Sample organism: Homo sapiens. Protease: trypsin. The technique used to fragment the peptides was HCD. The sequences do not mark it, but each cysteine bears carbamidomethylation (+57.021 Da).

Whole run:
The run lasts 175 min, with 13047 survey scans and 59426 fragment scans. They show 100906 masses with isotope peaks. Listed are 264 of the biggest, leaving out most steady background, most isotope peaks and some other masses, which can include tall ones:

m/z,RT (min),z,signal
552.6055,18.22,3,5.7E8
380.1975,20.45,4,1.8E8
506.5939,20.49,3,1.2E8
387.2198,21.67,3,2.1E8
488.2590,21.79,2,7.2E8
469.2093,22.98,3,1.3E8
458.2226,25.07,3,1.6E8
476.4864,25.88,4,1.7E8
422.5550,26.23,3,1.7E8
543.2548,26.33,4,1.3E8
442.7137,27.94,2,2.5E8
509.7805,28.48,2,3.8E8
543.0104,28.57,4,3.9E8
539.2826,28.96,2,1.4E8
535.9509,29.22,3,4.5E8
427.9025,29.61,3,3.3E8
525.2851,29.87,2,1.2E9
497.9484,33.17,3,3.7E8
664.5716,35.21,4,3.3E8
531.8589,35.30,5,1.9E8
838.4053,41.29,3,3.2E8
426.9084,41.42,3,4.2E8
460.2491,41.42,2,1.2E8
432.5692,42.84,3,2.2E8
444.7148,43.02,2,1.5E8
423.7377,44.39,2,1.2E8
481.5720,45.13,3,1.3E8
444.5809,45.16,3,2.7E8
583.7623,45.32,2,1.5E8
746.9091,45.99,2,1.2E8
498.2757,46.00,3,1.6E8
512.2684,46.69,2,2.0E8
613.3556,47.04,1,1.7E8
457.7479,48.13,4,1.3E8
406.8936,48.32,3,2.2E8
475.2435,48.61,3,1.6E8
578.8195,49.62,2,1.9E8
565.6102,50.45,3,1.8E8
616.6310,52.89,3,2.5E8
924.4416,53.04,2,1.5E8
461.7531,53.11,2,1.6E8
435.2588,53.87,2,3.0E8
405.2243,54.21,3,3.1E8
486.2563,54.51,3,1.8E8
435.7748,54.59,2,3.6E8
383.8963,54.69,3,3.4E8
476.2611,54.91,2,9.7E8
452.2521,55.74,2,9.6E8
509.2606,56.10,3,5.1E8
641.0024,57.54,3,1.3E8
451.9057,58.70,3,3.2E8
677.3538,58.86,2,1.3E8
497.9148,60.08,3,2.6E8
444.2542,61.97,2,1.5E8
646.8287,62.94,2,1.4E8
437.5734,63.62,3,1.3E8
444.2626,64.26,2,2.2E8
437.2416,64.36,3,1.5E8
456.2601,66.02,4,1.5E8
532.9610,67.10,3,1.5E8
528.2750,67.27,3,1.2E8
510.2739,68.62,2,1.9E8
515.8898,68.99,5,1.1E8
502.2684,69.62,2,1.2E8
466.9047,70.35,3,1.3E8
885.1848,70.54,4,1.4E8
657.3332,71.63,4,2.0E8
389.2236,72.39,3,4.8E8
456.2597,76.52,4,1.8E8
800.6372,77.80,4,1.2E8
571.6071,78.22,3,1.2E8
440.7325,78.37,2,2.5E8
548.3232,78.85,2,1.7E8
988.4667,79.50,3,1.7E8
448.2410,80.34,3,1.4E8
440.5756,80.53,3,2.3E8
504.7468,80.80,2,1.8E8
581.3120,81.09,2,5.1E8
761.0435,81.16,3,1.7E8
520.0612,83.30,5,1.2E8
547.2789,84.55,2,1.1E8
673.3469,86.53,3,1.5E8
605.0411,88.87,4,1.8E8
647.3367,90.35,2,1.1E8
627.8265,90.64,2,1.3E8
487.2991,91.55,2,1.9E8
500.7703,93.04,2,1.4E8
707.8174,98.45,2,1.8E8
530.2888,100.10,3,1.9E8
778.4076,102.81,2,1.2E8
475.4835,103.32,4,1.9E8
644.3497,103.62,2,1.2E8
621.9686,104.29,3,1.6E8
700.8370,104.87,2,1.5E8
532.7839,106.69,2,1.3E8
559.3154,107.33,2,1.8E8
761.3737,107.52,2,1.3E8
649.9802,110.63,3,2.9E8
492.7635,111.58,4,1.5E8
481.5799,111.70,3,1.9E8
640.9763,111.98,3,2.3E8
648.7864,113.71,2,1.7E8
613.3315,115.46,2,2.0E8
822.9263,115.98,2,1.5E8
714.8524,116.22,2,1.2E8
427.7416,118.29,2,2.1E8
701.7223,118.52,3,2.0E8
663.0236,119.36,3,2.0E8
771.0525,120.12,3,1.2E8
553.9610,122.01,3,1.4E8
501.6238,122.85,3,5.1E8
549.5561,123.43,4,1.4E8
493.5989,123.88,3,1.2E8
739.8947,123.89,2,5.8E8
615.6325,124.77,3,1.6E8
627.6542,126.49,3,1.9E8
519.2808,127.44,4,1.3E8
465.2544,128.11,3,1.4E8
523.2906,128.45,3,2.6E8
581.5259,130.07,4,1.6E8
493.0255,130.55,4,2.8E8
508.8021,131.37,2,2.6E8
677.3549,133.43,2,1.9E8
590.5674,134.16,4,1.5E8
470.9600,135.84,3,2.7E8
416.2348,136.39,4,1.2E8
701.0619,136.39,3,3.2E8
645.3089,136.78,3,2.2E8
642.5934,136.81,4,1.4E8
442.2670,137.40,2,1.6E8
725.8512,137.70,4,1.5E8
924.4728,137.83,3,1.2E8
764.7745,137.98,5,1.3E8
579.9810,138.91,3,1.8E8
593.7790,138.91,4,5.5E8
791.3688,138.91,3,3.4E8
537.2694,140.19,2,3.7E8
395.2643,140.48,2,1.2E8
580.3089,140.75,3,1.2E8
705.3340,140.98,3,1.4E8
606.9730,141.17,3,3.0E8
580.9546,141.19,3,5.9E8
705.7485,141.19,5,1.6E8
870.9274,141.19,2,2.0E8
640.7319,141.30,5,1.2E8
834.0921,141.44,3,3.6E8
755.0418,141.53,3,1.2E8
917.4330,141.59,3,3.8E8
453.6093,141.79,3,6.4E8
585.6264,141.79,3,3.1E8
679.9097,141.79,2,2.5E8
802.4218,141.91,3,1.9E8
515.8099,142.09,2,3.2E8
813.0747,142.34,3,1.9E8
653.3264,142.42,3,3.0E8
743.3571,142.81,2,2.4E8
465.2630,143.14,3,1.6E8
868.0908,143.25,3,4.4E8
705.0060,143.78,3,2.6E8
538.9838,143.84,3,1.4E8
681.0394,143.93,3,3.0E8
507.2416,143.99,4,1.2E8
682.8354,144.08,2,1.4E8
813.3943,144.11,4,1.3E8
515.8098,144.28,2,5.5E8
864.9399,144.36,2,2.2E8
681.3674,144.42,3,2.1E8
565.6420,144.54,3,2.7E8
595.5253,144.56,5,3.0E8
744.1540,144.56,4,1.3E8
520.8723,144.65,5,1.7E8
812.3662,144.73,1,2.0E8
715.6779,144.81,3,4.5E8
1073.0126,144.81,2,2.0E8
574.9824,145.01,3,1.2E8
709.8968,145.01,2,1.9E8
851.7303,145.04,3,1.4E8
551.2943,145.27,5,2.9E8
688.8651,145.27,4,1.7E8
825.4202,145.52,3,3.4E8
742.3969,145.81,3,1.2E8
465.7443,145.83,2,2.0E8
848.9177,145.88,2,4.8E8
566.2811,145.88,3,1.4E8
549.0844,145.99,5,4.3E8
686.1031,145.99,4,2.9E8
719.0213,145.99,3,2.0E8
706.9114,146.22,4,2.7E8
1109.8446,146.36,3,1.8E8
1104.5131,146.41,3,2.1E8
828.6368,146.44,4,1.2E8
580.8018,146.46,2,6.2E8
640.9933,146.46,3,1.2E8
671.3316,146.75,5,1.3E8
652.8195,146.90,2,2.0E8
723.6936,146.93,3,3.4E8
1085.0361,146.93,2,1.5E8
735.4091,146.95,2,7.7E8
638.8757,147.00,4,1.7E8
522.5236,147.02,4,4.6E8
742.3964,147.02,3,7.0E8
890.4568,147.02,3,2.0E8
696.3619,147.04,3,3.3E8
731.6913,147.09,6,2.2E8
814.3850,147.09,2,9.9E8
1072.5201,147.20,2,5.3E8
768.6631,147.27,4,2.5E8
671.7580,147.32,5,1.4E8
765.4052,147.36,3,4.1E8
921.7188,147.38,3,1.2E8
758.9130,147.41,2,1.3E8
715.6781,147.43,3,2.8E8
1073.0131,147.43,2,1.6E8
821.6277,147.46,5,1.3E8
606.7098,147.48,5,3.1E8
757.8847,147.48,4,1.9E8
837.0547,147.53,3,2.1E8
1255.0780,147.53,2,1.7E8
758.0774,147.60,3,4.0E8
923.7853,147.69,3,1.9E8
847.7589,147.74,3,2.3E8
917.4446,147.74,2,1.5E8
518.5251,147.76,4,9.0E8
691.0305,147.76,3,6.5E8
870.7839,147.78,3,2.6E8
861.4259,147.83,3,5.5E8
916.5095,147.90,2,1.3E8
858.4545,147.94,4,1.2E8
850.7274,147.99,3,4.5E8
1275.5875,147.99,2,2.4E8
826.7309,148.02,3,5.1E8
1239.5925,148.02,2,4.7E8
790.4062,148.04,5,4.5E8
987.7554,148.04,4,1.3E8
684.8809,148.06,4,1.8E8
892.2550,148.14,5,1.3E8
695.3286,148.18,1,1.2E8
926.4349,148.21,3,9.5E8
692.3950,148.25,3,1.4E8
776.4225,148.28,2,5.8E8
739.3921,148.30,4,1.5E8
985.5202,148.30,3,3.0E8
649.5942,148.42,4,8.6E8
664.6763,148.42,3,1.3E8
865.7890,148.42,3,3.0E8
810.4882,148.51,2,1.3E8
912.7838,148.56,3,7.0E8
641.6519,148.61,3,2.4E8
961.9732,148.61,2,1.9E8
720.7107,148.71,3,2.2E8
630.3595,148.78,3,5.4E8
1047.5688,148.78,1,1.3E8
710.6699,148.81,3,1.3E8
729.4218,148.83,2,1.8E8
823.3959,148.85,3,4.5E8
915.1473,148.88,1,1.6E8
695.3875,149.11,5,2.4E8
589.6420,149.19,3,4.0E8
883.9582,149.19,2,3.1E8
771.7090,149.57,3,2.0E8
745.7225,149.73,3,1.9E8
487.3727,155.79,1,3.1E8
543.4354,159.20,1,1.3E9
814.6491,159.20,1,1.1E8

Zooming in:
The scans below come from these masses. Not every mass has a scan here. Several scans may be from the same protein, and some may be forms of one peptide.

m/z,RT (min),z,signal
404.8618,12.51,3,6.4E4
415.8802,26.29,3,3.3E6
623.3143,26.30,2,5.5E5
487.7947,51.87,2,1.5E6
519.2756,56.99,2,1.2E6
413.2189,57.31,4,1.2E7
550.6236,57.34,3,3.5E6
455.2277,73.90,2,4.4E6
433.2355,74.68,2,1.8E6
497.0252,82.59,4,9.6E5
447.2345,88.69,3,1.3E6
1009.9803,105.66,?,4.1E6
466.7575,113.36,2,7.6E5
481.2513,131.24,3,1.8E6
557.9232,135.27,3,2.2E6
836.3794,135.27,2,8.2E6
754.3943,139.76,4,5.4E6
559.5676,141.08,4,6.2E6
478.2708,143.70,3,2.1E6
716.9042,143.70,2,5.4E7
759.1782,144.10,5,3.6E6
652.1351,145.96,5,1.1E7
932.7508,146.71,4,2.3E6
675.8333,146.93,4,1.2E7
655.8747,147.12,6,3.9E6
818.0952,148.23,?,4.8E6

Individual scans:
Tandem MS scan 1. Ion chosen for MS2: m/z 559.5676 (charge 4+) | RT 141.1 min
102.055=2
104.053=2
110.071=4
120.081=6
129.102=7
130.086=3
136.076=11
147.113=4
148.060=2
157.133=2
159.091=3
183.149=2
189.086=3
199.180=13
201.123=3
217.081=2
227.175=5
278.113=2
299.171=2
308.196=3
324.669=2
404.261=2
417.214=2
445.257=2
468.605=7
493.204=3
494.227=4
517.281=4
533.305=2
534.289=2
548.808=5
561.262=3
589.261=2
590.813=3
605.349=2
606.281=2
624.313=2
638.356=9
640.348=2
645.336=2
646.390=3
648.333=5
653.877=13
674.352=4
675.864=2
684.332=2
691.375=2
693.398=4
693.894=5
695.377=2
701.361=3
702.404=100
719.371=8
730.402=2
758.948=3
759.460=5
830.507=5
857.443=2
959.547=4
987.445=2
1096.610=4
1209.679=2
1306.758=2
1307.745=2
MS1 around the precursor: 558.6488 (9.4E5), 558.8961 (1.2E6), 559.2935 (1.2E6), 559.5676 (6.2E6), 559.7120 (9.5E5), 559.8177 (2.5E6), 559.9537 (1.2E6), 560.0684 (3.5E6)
Peptide call: LLGSYNALPPLHEALLERTK
Estimated probability: 0.99
Assigned peaks:
y1	147.113
y3	404.261
y4	533.305
y5	646.390
y7	830.507
y8	959.547
y9	1096.610
y9++	548.808
y10++	605.349
y11	1306.758
y11++	653.877
y12++	702.404
y12+++	468.605
y13++	758.948
b2	227.175
b5	534.289
b6	648.333
b7	719.371
y1-H2O	129.102
y1-NH3	130.086
y12-H2O++	693.398
y12-NH3++	693.894
b7-H2O	701.361
a2	199.180
a7	691.375
int. YN	278.113
int. NAL	299.171
int. LPP	308.196
int. PPLH	445.257
int. PPLHEA	645.336
imm. E	102.055
imm. H	110.071
imm. Y	136.076

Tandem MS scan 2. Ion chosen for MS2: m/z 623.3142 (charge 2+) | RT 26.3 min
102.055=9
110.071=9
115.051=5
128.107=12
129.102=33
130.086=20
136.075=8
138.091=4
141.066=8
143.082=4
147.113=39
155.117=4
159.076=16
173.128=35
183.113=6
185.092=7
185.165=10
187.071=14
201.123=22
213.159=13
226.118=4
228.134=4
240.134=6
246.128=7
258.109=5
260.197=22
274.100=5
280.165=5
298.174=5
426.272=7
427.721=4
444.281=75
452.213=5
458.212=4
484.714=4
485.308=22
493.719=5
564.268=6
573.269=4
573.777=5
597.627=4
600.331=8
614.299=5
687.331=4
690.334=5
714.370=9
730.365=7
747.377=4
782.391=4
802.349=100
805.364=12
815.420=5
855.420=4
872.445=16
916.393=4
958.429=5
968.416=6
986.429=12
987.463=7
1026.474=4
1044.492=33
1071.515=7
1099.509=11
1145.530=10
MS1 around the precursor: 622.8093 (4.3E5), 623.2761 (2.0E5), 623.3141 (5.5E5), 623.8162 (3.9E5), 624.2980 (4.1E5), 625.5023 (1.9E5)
Peptide call: CLQREDPSLK
Estimated probability: 0.90
Assigned peaks:
y1	147.113
y2	260.197
y4	444.281
b5	687.331
b6	802.349
b8	986.429
b8++	493.719
b9	1099.509
y1-H2O	129.102
y1-NH3	130.086
y4-H2O	426.272
b8-H2O	968.416
b8-H2O++	484.714
a2	246.128
a9	1071.515
precursor-H2O++	614.299
int. SL-CO	173.128
int. SL-H2O	183.113
int. PS	185.092
int. SL	201.123
int. PSL-H2O	280.165
int. PSL	298.174
imm. E	102.055

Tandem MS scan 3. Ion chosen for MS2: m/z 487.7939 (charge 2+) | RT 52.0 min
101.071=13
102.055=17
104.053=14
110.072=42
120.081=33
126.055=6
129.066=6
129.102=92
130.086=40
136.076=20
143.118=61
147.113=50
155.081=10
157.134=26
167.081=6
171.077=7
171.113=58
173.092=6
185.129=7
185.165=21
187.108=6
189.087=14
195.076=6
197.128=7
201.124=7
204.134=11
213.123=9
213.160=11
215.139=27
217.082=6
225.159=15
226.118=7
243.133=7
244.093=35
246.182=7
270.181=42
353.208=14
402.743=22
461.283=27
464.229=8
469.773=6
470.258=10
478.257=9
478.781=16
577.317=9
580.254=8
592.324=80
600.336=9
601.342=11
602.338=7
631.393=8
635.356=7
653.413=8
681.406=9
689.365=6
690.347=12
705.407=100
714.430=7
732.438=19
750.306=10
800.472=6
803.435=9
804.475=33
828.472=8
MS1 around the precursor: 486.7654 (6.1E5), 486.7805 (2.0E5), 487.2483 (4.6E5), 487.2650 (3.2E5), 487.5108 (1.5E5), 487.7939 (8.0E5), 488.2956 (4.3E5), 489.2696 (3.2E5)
Peptide call: GLVLMSRAK
Estimated probability: 0.99
Assigned peaks:
y1	147.113
y4	461.283
y5	592.324
y6	705.407
y6++	353.208
y7	804.475
y7++	402.743
b2	171.113
b3	270.181
b6	601.342
b8	828.472
y1-H2O	129.102
y1-NH3	130.086
y2-NH3	201.124
a2	143.118
int. LV-CO	185.165
int. LV	213.160
imm. M	104.053

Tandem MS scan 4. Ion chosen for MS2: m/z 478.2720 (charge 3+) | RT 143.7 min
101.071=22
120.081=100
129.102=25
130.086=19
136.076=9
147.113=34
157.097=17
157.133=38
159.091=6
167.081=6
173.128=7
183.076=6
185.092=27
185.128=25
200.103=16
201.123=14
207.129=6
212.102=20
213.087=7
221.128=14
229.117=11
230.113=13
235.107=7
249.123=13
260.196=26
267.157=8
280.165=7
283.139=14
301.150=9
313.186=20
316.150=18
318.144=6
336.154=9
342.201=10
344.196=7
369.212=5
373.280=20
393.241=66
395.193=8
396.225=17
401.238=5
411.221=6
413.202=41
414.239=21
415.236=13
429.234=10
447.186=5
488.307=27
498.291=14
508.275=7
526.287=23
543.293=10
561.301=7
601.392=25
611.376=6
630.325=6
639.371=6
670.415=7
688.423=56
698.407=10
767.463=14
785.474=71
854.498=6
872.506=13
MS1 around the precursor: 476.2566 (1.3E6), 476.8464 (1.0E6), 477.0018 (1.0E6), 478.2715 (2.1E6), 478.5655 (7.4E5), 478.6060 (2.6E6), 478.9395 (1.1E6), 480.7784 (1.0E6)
Peptide call: LAQTFSPSIDILK
Estimated probability: 0.99
Assigned peaks:
y1	147.113
y2	260.196
y3	373.280
y4	488.307
y5	601.392
y6	688.423
y7	785.474
y7++	393.241
y8	872.506
b2	185.128
b3	313.186
b4	414.239
b5	561.301
y1-H2O	129.102
y1-NH3	130.086
y6-H2O	670.415
y7-H2O	767.463
y8-H2O	854.498
b4-H2O	396.225
b5-H2O	543.293
b6-H2O	630.325
a2	157.133
int. SP-CO	157.097
int. SP-H2O	167.081
int. SI-CO	173.128
int. SP	185.092
int. AQ	200.103
int. SI	201.123
int. QT-H2O	212.102
int. TF-CO	221.128
int. ID	229.117
int. QT	230.113
int. FS	235.107
int. TF	249.123
int. AQT-H2O	283.139
int. AQT	301.150
int. SID	316.150
int. TFS-H2O	318.144
int. TFS	336.154
int. IDI	342.201
int. PSID	413.202
int. SIDI	429.234
int. PSIDI	526.287
int. PSIDIL	639.371
imm. Q	101.071
imm. F	120.081

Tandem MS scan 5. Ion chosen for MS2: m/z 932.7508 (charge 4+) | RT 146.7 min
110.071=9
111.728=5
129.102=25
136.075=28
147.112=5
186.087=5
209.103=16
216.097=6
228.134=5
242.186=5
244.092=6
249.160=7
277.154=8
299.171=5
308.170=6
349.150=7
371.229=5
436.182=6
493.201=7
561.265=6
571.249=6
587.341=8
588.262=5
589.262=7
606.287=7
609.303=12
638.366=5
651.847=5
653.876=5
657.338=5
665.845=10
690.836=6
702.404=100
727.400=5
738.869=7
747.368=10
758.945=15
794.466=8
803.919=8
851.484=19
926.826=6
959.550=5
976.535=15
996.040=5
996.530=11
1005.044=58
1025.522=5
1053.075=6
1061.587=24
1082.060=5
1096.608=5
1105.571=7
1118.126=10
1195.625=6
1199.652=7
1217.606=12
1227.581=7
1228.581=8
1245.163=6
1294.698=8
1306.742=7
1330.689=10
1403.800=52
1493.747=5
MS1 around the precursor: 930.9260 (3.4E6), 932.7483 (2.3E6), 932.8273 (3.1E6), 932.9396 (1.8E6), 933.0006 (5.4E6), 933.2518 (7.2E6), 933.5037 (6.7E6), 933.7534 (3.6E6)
Relative to scan 1, this peptide measures about 1492.73 Da heavier. Recurring here: that scan's y1, y8, y9, y11, y11++, y12++ and y13++.
Peptide call: IKEINETSSSQLYLLGSYNALPPLHEALLERTK
Estimated probability: 0.99
Assigned peaks:
y1	147.112
y8	959.550
y9	1096.608
y11	1306.742
y11++	653.876
y12	1403.800
y12++	702.404
y13++	758.945
y14++	794.466
y15++	851.484
y17++	976.535
y18++	1005.044
y19++	1061.587
y20++	1118.126
y21++	1199.652
b2	242.186
b3	371.229
b6	727.400
b11	1217.606
b11++	609.303
b12	1330.689
b12++	665.845
b13	1493.747
b14++	803.919
y1-H2O	129.102
y18-H2O++	996.040
y18-NH3++	996.530
y19-NH3++	1053.075
b12-NH3++	657.338
b13-NH3++	738.869
int. NA	186.087
int. SQ	216.097
int. IN	228.134
int. NE	244.092
int. LY-CO	249.160
int. LY	277.154
int. NAL	299.171
int. YNA	349.150
int. SYNA	436.182
imm. H	110.071
imm. Y	136.075

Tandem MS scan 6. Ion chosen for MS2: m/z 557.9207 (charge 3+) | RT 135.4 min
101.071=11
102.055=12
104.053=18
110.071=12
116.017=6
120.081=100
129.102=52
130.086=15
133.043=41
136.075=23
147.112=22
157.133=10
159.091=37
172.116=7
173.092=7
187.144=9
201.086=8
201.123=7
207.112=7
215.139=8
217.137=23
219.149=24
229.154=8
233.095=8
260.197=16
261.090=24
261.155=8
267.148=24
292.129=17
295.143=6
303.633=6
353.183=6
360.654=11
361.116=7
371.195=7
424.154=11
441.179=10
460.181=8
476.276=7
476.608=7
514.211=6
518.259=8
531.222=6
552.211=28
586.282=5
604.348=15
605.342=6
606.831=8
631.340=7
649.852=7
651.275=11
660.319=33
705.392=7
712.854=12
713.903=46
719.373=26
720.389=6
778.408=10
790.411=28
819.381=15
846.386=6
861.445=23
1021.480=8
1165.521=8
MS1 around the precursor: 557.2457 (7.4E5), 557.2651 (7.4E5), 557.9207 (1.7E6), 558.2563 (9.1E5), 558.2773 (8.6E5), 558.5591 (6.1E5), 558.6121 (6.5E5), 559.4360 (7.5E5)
Peptide call: MEYQVCAADMNVLK
Estimated probability: 0.99
Assigned peaks:
y1	147.112
y2	260.197
y5	604.348
y6	719.373
y7	790.411
y8	861.445
y9	1021.480
b2	261.090
b3	424.154
b4	552.211
b5	651.275
y1-H2O	129.102
y1-NH3	130.086
a2	233.095
int. DMN	361.116
imm. Q	101.071
imm. E	102.055
imm. M	104.053
imm. C(cam)	133.043
imm. Y	136.075

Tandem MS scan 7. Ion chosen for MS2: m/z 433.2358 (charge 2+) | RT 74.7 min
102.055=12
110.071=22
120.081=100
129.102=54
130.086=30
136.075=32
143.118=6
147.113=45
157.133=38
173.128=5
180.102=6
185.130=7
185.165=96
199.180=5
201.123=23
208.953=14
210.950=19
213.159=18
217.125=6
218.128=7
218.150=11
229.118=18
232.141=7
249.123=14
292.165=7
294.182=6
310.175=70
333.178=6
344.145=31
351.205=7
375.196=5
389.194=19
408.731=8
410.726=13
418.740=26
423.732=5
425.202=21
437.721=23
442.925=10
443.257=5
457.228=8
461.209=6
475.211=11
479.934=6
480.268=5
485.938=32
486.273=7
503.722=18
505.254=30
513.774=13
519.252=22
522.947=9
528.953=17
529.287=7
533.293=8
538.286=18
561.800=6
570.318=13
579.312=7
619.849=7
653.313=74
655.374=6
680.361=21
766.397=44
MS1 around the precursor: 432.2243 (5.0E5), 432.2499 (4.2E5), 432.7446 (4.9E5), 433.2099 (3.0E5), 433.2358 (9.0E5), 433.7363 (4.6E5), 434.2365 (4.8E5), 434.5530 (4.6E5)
Peptide call: VLDIDYK
Estimated probability: 0.99
Assigned peaks:
y1	147.113
y2	310.175
y3	425.202
y4	538.286
y5	653.313
y6	766.397
b2	213.159
y1-H2O	129.102
y1-NH3	130.086
y2-H2O	292.165
a2	185.165
int. DID	344.145
int. LDID	457.228
imm. Y	136.075

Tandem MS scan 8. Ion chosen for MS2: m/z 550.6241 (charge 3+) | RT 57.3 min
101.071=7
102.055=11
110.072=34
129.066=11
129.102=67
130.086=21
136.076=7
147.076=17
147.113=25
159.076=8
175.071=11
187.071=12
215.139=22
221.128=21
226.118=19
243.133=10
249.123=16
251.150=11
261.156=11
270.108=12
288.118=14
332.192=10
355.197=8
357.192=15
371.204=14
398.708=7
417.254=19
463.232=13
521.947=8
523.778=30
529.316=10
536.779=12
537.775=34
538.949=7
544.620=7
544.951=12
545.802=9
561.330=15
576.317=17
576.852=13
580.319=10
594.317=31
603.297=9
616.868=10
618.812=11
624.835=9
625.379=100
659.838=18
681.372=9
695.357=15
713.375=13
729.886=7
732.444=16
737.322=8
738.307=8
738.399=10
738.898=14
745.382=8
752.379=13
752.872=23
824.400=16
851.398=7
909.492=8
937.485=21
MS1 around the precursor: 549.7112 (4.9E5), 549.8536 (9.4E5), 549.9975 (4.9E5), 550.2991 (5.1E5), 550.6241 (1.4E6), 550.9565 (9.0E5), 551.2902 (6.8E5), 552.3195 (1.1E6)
Peptide call: SSNLERHLHLMANK
Estimated probability: 0.99
Assigned peaks:
y1	147.113
y2	261.156
y3	332.192
y4	463.232
y5	576.317
y6	713.375
y6++	357.192
y10++	624.835
y11++	681.372
y12++	738.399
b2	175.071
b7	824.400
b8	937.485
b9++	537.775
b10++	594.317
b11++	659.838
b12++	695.357
b13++	752.379
y1-H2O	129.102
y1-NH3	130.086
y12-NH3++	729.886
a2	147.076
a8	909.492
precursor-H2O+++	544.620
precursor-NH3+++	544.951
imm. E	102.055
imm. H	110.072
y12++ 13C	738.898

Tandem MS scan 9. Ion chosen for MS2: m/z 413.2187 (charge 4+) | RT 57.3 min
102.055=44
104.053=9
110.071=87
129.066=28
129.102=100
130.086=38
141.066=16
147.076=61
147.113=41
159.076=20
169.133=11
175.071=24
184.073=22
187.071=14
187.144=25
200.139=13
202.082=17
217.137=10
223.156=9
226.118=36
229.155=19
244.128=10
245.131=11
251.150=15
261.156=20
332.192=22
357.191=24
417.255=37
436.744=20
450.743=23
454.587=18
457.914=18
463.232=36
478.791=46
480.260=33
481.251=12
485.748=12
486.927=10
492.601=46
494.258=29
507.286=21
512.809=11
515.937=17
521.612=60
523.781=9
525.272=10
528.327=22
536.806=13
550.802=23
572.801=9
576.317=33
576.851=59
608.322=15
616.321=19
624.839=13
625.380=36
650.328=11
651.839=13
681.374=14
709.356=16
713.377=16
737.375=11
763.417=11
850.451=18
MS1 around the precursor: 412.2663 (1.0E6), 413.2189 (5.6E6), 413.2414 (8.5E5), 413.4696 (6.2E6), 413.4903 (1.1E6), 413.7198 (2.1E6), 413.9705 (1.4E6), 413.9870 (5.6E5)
Same neutral mass as scan 8, in a different charge state and at about the same time. Recurring here: scan 8's y2, y3, y4, y5, y6, y6++, y10++ and y11++.
Peptide call: SSNLERHLHLMANK
Estimated probability: 0.99
Assigned peaks:
y1	147.113
y2	261.156
y3	332.192
y4	463.232
y5	576.317
y6	713.377
y6++	357.191
y10++	624.839
y11++	681.374
y11+++	454.587
y12+++	492.601
y13+++	521.612
b2	175.071
y1-H2O	129.102
y1-NH3	130.086
y2-NH3	244.128
y10-NH3++	616.321
a2	147.076
imm. E	102.055
imm. M	104.053
imm. H	110.071

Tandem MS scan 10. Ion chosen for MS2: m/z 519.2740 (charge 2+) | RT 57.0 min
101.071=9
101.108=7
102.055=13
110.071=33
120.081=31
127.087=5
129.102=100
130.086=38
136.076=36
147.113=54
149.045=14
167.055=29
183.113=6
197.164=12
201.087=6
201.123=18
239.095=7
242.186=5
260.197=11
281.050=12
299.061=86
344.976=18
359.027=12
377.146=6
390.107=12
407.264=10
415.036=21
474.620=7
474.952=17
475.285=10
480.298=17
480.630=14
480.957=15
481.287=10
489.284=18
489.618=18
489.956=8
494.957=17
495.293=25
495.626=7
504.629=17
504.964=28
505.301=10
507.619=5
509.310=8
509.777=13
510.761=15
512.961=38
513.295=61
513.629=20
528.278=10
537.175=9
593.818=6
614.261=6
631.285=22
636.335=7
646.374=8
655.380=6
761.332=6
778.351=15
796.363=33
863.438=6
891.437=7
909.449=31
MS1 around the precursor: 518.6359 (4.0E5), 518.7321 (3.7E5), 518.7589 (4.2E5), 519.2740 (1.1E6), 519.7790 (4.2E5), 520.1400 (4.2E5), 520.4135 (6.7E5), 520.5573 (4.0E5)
Peptide call: KLCNDFLK
Estimated probability: 0.99
Assigned peaks:
y1	147.113
y2	260.197
y3	407.264
y5	636.335
y6	796.363
y7	909.449
b2	242.186
b5	631.285
b6	778.351
b7	891.437
y1-H2O	129.102
y1-NH3	130.086
b5-NH3	614.261
b6-NH3	761.332
a1	101.108
a7	863.438
precursor-NH3++	510.761
int. NDF	377.146
int. CND	390.107
int. CNDF	537.175
imm. F	120.081

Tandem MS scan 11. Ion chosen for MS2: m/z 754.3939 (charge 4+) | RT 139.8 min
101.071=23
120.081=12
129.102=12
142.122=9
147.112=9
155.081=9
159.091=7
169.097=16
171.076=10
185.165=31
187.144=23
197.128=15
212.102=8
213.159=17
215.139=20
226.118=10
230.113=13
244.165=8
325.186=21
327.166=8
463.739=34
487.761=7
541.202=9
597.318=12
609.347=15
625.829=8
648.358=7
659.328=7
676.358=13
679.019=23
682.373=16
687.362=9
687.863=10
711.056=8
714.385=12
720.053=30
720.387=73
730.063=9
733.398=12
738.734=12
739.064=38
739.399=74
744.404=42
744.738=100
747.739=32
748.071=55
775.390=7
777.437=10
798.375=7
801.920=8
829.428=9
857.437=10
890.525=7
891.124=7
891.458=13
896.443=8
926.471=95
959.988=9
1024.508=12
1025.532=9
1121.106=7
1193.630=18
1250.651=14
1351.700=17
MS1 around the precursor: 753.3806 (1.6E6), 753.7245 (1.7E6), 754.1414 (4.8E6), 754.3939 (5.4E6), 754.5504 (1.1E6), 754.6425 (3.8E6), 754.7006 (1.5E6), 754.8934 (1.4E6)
Peptide call: ITQWEDPRLQNPAITGPAVPYSREFK via the M+1 peak
Estimated probability: 0.90
Assigned peaks:
y1	147.112
y7	926.471
y7++	463.739
y8	1025.532
y10	1193.630
y10++	597.318
y11	1250.651
y11++	625.829
y12	1351.700
y12++	676.358
y20++	1121.106
y20+++	747.739
y23+++	891.124
b2	215.139
b13++	775.390
y1-H2O	129.102
b2-H2O	197.128
b3-H2O	325.186
a2	187.144
int. GPA	226.118
int. TGPA	327.166
int. PRLQN	609.347
imm. Q	101.071
imm. F	120.081
imm. W	159.091
y20+++ 13C	748.071
y23+++ 13C	891.458

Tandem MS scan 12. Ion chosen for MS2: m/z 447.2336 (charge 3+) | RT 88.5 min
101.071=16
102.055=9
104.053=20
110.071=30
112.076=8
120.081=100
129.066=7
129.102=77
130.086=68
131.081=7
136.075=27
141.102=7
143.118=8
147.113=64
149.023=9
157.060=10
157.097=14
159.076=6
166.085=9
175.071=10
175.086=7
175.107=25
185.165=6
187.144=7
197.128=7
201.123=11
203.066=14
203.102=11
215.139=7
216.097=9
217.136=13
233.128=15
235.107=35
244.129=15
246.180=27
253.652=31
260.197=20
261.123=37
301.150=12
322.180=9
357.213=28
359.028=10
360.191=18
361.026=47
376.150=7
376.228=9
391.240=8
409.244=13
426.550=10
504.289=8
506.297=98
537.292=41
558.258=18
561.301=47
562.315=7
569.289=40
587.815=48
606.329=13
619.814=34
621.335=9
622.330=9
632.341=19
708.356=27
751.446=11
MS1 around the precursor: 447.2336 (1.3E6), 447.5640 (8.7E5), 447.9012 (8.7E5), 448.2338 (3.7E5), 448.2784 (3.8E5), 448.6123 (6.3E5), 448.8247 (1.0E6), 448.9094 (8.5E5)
Peptide call: KDIFGASDPYVK
Estimated probability: 0.99
Assigned peaks:
y1	147.113
y2	246.180
y3	409.244
y4	506.297
y4++	253.652
y6	708.356
b2	244.129
b3	357.213
b5	561.301
b6	632.341
b7++	360.191
y1-H2O	129.102
y1-NH3	130.086
int. GA-CO	101.071
int. GA	129.066
int. AS-CO	131.081
int. AS	159.076
int. SD-CO	175.071
int. SD	203.066
int. GAS	216.097
int. PY-CO	233.128
int. PY	261.123
int. DPY	376.150
imm. F	120.081
imm. Y	136.075

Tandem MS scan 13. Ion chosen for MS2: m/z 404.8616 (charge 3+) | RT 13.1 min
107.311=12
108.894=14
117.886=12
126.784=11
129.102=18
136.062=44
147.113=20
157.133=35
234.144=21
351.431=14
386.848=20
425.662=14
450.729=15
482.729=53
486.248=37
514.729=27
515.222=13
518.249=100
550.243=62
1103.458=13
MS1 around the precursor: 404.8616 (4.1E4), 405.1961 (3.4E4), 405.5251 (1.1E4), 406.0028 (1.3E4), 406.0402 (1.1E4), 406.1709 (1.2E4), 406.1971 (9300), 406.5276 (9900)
Peptide call: not identified

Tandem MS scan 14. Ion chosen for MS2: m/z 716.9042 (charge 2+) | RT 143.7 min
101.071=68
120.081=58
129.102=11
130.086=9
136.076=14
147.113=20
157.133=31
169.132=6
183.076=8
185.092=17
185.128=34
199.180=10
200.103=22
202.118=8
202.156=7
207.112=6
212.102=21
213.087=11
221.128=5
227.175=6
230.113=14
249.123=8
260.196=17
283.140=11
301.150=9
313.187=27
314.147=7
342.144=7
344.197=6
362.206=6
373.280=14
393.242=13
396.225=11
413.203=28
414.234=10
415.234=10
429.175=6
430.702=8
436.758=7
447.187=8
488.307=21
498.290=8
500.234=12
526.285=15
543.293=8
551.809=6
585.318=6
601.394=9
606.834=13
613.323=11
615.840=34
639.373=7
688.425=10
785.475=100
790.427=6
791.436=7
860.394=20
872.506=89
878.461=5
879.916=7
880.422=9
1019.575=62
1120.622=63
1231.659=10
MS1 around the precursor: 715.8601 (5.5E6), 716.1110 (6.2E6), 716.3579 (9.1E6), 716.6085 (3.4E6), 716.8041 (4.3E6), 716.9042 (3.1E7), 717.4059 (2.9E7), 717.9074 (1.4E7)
Same neutral mass as scan 4, at another charge and at about the same time. Shared peaks include that scan's y2, y3, y4, y5, y6, y7, y7++ and y8.
Peptide call: LAQTFSPSIDILK
Estimated probability: 0.99
Assigned peaks:
y1	147.113
y2	260.196
y3	373.280
y4	488.307
y5	601.394
y6	688.425
y7	785.475
y7++	393.242
y8	872.506
y8++	436.758
y9	1019.575
y10	1120.622
b2	185.128
b3	313.187
b4	414.234
y1-H2O	129.102
y1-NH3	130.086
y10-H2O++	551.809
y11-NH3	1231.659
y11-H2O++	615.840
b4-H2O	396.225
b5-H2O	543.293
a2	157.133
int. SP	185.092
int. IL-CO	199.180
int. AQ	200.103
int. QT-CO	202.118
int. QT-H2O	212.102
int. TF-CO	221.128
int. IL	227.175
int. QT	230.113
int. TF	249.123
int. AQT-H2O	283.140
int. AQT	301.150
int. PSID	413.203
int. PSIDI	526.285
int. PSIDIL	639.373
imm. Q	101.071
imm. F	120.081

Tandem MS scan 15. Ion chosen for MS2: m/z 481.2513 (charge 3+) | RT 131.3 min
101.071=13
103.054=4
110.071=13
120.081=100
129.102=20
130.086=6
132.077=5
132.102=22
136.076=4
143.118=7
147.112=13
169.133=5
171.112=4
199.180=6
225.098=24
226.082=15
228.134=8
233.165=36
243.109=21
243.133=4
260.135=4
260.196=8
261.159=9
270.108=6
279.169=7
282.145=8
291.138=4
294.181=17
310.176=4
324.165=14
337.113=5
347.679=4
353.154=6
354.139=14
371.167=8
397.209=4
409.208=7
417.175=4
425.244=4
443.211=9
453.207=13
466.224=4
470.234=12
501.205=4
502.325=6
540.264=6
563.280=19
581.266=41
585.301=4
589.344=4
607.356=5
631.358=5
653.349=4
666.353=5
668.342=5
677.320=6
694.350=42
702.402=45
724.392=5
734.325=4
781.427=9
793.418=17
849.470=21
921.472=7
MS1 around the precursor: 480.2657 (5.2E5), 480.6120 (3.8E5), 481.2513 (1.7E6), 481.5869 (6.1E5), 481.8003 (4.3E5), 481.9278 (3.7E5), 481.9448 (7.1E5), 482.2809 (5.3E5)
Peptide call: SHVEQLVQNQFI
Estimated probability: 0.99
Assigned peaks:
y1	132.102
y2	279.169
b2	225.098
b3	324.165
b4	453.207
b5	581.266
b5++	291.138
b6	694.350
b6++	347.679
b7	793.418
b7++	397.209
b8	921.472
y2-H2O	261.159
b6-NH3	677.320
a6	666.353
int. VQ	228.134
int. QN	243.109
int. QNQ	371.167
int. VQNQ	470.234
imm. Q	101.071
imm. H	110.071
imm. F	120.081

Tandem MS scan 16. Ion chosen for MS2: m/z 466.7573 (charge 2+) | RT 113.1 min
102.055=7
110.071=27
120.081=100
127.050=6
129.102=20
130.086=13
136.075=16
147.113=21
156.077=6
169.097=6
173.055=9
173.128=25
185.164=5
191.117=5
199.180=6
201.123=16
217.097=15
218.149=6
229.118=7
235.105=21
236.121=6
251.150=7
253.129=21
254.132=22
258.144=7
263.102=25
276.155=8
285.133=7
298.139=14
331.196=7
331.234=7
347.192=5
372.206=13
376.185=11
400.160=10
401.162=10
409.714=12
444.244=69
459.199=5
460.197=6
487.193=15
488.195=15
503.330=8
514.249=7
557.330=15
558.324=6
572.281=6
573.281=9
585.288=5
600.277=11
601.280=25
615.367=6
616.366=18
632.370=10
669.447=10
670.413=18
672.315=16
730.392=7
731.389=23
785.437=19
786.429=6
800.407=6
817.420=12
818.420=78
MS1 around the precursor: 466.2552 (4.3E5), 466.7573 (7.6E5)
Peptide call: FDLLPAEK
Estimated probability: 0.99
Assigned peaks:
y1	147.113
y2	276.155
y3	347.192
y4	444.244
y5	557.330
y6	670.413
y7	785.437
b2	263.102
b3	376.185
y1-H2O	129.102
y1-NH3	130.086
y2-H2O	258.144
a2	235.105
int. PAE	298.139
imm. E	102.055
imm. F	120.081

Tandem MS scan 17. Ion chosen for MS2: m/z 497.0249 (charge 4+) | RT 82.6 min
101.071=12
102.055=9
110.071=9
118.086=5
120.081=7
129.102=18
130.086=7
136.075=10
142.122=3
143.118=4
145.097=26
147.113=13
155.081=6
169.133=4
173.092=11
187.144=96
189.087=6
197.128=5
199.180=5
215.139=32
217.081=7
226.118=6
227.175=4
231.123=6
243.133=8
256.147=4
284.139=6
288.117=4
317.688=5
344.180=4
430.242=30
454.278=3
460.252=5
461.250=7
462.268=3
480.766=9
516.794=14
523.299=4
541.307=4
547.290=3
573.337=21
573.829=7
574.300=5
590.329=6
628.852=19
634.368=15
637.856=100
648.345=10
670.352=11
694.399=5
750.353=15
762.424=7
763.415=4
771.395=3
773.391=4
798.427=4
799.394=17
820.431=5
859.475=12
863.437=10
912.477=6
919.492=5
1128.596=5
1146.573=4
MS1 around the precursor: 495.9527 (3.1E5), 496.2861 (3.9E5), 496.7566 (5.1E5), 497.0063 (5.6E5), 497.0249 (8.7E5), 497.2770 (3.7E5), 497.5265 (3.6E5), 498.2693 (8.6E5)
Peptide call: RPVTSEELLTPGAPYARK
Estimated probability: 0.99
Assigned peaks:
y1	147.113
y5	634.368
y5++	317.688
y7	762.424
y8	859.475
y8++	430.242
y9++	480.766
b4	454.278
b5	541.307
b6	670.352
b7	799.394
b8	912.477
y1-H2O	129.102
y1-NH3	130.086
b5-H2O	523.299
a7	771.395
int. PGA	226.118
imm. E	102.055
imm. Y	136.075

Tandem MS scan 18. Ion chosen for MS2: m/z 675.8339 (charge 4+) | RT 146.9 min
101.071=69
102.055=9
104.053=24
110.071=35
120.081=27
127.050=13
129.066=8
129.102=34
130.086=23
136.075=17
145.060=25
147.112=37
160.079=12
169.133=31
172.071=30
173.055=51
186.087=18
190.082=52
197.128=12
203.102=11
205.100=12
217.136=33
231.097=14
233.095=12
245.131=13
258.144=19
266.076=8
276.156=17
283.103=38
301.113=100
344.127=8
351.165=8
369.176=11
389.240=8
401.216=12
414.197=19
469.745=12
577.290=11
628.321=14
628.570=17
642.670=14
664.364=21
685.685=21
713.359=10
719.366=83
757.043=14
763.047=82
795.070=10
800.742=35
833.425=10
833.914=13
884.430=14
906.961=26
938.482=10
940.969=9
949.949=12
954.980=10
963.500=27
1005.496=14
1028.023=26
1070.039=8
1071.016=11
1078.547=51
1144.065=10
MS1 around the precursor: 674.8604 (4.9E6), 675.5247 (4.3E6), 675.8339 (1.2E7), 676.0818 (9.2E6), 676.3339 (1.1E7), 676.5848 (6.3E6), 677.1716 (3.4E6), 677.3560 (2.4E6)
Peptide call: DGQLMTELFNRLESQHHFQIEK
Estimated probability: 0.99
Assigned peaks:
y1	147.112
y2	276.156
y3	389.240
y5	664.364
y6++	401.216
y7	938.482
y7++	469.745
y9++	577.290
y13++	833.425
y14++	906.961
y15++	963.500
y15+++	642.670
y16++	1028.023
y16+++	685.685
y17++	1078.547
y17+++	719.366
y18++	1144.065
y18+++	763.047
y19+++	800.742
b2	173.055
b3	301.113
b4	414.197
y1-H2O	129.102
y1-NH3	130.086
y2-H2O	258.144
y15-NH3++	954.980
y17-NH3++	1070.039
b3-H2O	283.103
a2	145.060
int. GQ	186.087
int. TE-CO	203.102
int. MT-CO	205.100
int. LM-CO	217.136
int. TE	231.097
int. MT	233.095
int. LM	245.131
imm. Q	101.071
imm. E	102.055
imm. M	104.053
imm. H	110.071
imm. F	120.081

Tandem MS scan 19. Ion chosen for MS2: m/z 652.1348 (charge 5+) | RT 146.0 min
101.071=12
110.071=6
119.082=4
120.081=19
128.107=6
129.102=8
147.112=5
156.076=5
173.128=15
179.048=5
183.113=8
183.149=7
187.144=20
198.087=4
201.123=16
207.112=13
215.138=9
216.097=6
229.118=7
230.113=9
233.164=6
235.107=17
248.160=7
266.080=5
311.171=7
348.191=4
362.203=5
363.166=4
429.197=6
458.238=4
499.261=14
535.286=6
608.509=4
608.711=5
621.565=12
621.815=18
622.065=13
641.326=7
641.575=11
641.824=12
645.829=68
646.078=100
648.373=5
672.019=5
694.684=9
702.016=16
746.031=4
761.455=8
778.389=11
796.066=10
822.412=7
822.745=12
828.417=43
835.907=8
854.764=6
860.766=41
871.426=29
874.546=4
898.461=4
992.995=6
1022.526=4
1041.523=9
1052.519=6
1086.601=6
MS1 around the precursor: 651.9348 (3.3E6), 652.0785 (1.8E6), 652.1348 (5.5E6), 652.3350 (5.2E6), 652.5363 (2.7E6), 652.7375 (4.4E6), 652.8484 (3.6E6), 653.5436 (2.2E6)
Peptide call: VTQSFLPPGWEMRIAPNGRPFFIDHNTK via the M+1 peak
Estimated probability: 0.80
Other possibilities: VTQSFLPPGWEMRIAPN(deam)GRPFFIDHNTK (prob. 0.10)
Assigned peaks, taking the likeliest candidate:
y1	147.112
y2	248.160
y3	362.203
y4	499.261
y17+++	672.019
y20+++	796.066
y21+++	828.417
y22+++	860.766
y23+++	898.461
b2	201.123
y1-H2O	129.102
b2-H2O	183.113
b3-H2O	311.171
a2	173.128
int. SFL	348.191
int. QSF	363.166
imm. Q	101.071
imm. H	110.071
imm. F	120.081

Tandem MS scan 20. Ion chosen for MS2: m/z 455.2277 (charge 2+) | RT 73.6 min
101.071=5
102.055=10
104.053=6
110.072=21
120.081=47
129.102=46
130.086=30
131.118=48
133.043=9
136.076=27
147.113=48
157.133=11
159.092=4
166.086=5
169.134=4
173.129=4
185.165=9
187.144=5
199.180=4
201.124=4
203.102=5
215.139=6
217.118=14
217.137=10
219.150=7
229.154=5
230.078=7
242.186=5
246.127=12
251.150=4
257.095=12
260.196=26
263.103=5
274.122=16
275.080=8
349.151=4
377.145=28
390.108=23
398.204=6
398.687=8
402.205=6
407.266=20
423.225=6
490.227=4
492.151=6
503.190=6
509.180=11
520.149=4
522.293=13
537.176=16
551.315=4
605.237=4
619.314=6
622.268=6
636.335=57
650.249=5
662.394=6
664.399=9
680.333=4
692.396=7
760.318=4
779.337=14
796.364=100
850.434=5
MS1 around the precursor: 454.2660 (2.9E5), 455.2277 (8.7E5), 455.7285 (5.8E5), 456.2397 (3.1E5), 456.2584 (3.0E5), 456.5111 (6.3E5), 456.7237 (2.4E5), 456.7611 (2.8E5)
Compared with scan 10, the neutral mass is about 128.09 Da lighter. Shared peaks include that scan's y1, y2, y3, y5 and y6. Moved by the same mass: scan 10's b5 to 503.190 (b4 here).
Peptide call: LCNDFLK
Estimated probability: 0.99
Assigned peaks:
y1	147.113
y2	260.196
y3	407.266
y4	522.293
y5	636.335
y6	796.364
y6++	398.687
b2	274.122
b4	503.190
y1-H2O	129.102
y1-NH3	130.086
y2-H2O	242.186
y5-NH3	619.314
y6-NH3	779.337
a2	246.127
int. ND	230.078
int. DF	263.103
int. CN	275.080
int. NDF	377.145
int. CND	390.108
int. NDFL	490.227
int. CNDF	537.176
imm. F	120.081
imm. C(cam)	133.043

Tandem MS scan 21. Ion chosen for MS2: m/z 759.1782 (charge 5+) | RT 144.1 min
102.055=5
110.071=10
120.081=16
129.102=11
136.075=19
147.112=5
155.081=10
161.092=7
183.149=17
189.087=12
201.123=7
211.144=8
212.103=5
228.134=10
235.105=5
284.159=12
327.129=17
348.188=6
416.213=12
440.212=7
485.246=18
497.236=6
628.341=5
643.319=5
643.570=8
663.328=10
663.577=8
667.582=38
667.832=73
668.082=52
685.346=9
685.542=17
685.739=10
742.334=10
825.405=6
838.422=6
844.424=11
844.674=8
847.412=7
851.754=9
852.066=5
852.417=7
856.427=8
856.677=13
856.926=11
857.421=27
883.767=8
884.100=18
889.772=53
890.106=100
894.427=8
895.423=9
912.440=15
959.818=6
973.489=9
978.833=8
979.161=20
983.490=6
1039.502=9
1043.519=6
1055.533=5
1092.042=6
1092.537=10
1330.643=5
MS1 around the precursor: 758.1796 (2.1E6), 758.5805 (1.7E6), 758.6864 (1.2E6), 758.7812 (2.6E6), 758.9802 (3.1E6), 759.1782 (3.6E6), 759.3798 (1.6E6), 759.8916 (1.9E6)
Peptide call: TSLNPNDLGPLPPGWEERIHLDGRTFYIDHNSK via the M+3 peak
Estimated probability: 0.80
Other possibilities: something unlisted (prob. 0.20)
Assigned peaks:
y1	147.112
y3	348.188
y4	485.246
y21+++	857.421
y22+++	889.772
y24+++	959.818
y25+++	978.833
b2	189.087
b4	416.213
b7	742.334
b9	912.440
y1-H2O	129.102
b3-H2O	284.159
b9-H2O	894.427
a2	161.092
int. PND	327.129
int. PNDL	440.212
int. PNDLG	497.236
imm. E	102.055
imm. H	110.071
imm. F	120.081
imm. Y	136.075
y22+++ 13C	890.106
b9-H2O 13C	895.423
y25+++ 13C	979.161

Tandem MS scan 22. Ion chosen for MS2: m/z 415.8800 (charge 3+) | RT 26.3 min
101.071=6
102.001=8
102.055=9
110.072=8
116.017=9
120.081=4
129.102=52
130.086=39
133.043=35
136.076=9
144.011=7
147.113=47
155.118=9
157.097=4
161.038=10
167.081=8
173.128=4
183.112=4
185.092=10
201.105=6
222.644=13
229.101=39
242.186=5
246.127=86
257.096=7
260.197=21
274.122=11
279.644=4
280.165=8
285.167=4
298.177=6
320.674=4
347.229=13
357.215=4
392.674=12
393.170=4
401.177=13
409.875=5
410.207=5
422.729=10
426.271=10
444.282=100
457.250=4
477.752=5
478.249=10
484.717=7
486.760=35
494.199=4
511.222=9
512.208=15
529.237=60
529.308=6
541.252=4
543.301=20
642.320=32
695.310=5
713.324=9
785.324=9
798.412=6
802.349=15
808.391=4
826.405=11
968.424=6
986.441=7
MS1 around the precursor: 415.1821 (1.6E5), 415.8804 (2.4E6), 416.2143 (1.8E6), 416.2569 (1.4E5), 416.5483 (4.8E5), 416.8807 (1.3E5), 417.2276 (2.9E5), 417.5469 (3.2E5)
Same neutral mass as scan 2, at another charge and at about the same time. Shared peaks include scan 2's b6, b8, y1, y2 and y4.
Peptide call: CLQREDPSLK
Estimated probability: 0.99
Assigned peaks:
y1	147.113
y2	260.197
y3	347.229
y4	444.282
y4++	222.644
y7++	422.729
y8++	486.760
y9++	543.301
b2	274.122
b4++	279.644
b6	802.349
b8	986.441
y1-H2O	129.102
y1-NH3	130.086
y2-H2O	242.186
y4-H2O	426.271
y8-H2O++	477.752
y8-NH3++	478.249
b4-NH3	541.252
b6-NH3	785.324
b6-H2O++	392.674
b6-NH3++	393.170
b8-H2O	968.424
b8-H2O++	484.717
a1	133.043
a2	246.127
precursor-H2O+++	409.875
precursor-NH3+++	410.207
int. PS-CO	157.097
int. PS-H2O	167.081
int. PS	185.092
int. PSL-H2O	280.165
int. QR	285.167
int. PSL	298.177
int. RED	401.177
int. QRED	529.237
imm. Q	101.071
imm. E	102.055

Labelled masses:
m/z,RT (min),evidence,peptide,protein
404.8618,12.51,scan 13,no label,-
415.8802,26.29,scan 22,CLQREDPSLK,GFM2
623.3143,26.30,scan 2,CLQREDPSLK,GFM2
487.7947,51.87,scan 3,GLVLMSRAK,CANX
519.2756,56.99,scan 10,KLCNDFLK,KIAA0513
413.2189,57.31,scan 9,SSNLERHLHLMANK,THNSL1
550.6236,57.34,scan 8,SSNLERHLHLMANK,THNSL1
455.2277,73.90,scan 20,LCNDFLK,KIAA0513
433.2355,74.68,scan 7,VLDIDYK,PI4KA
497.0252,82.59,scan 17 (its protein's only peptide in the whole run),RPVTSEELLTPGAPYARK,DEPTOR (rests on one peptide)
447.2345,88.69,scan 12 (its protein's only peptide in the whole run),KDIFGASDPYVK,NEDD4L (rests on one peptide)
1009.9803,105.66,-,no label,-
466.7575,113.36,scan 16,FDLLPAEK,GFM2
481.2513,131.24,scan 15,SHVEQLVQNQFI,THNSL1
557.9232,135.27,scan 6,MEYQVCAADMNVLK,THNSL1
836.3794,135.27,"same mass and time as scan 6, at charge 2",MEYQVCAADMNVLK,THNSL1
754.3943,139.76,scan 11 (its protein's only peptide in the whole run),ITQWEDPRLQNPAITGPAVPYSREFK via the M+1 peak,NEDD4L (rests on one peptide)
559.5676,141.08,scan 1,LLGSYNALPPLHEALLERTK,THNSL1
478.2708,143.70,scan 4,LAQTFSPSIDILK,THNSL1
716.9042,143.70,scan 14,LAQTFSPSIDILK,THNSL1
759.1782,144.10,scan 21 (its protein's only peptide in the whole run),TSLNPNDLGPLPPGWEERIHLDGRTFYIDHNSK via the M+3 peak (uncertain),"NEDD4L, if the peptide is right (rests on one peptide)"
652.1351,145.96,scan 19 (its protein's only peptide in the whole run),VTQSFLPPGWEMRIAPNGRPFFIDHNTK via the M+1 peak (uncertain),NEDD4L (rests on one peptide)
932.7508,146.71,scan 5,IKEINETSSSQLYLLGSYNALPPLHEALLERTK,THNSL1
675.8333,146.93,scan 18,DGQLMTELFNRLESQHHFQIEK,THNSL1
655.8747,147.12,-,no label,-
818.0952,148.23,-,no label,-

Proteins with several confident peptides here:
- Scans 1, 4, 5, 6, 8, 9, 14, 15 and 18: 7 peptides of Threonine synthase-like 1 (THNSL1, Q8IYQ7). These scans cover residues 556-604, 681-713 and 718-743 of its 743 residues.
- Scans 2, 16 and 22: 2 peptides of Ribosome-releasing factor 2, mitochondrial (GFM2, Q969S9). These scans cover residues 303-310 and 511-520 of its 779 residues.
- Scans 10 and 20: 2 peptides of Uncharacterized protein KIAA0513 (KIAA0513, O60268). These scans cover residues 378-385 of its 411 residues.
- Scans 11, 12 and 19: 3 peptides of E3 ubiquitin-protein ligase NEDD4-like (NEDD4L, Q96PU5). These scans cover residues 35-46, 494-521 and 573-598 of its 975 residues. Scan 21 may belong here too.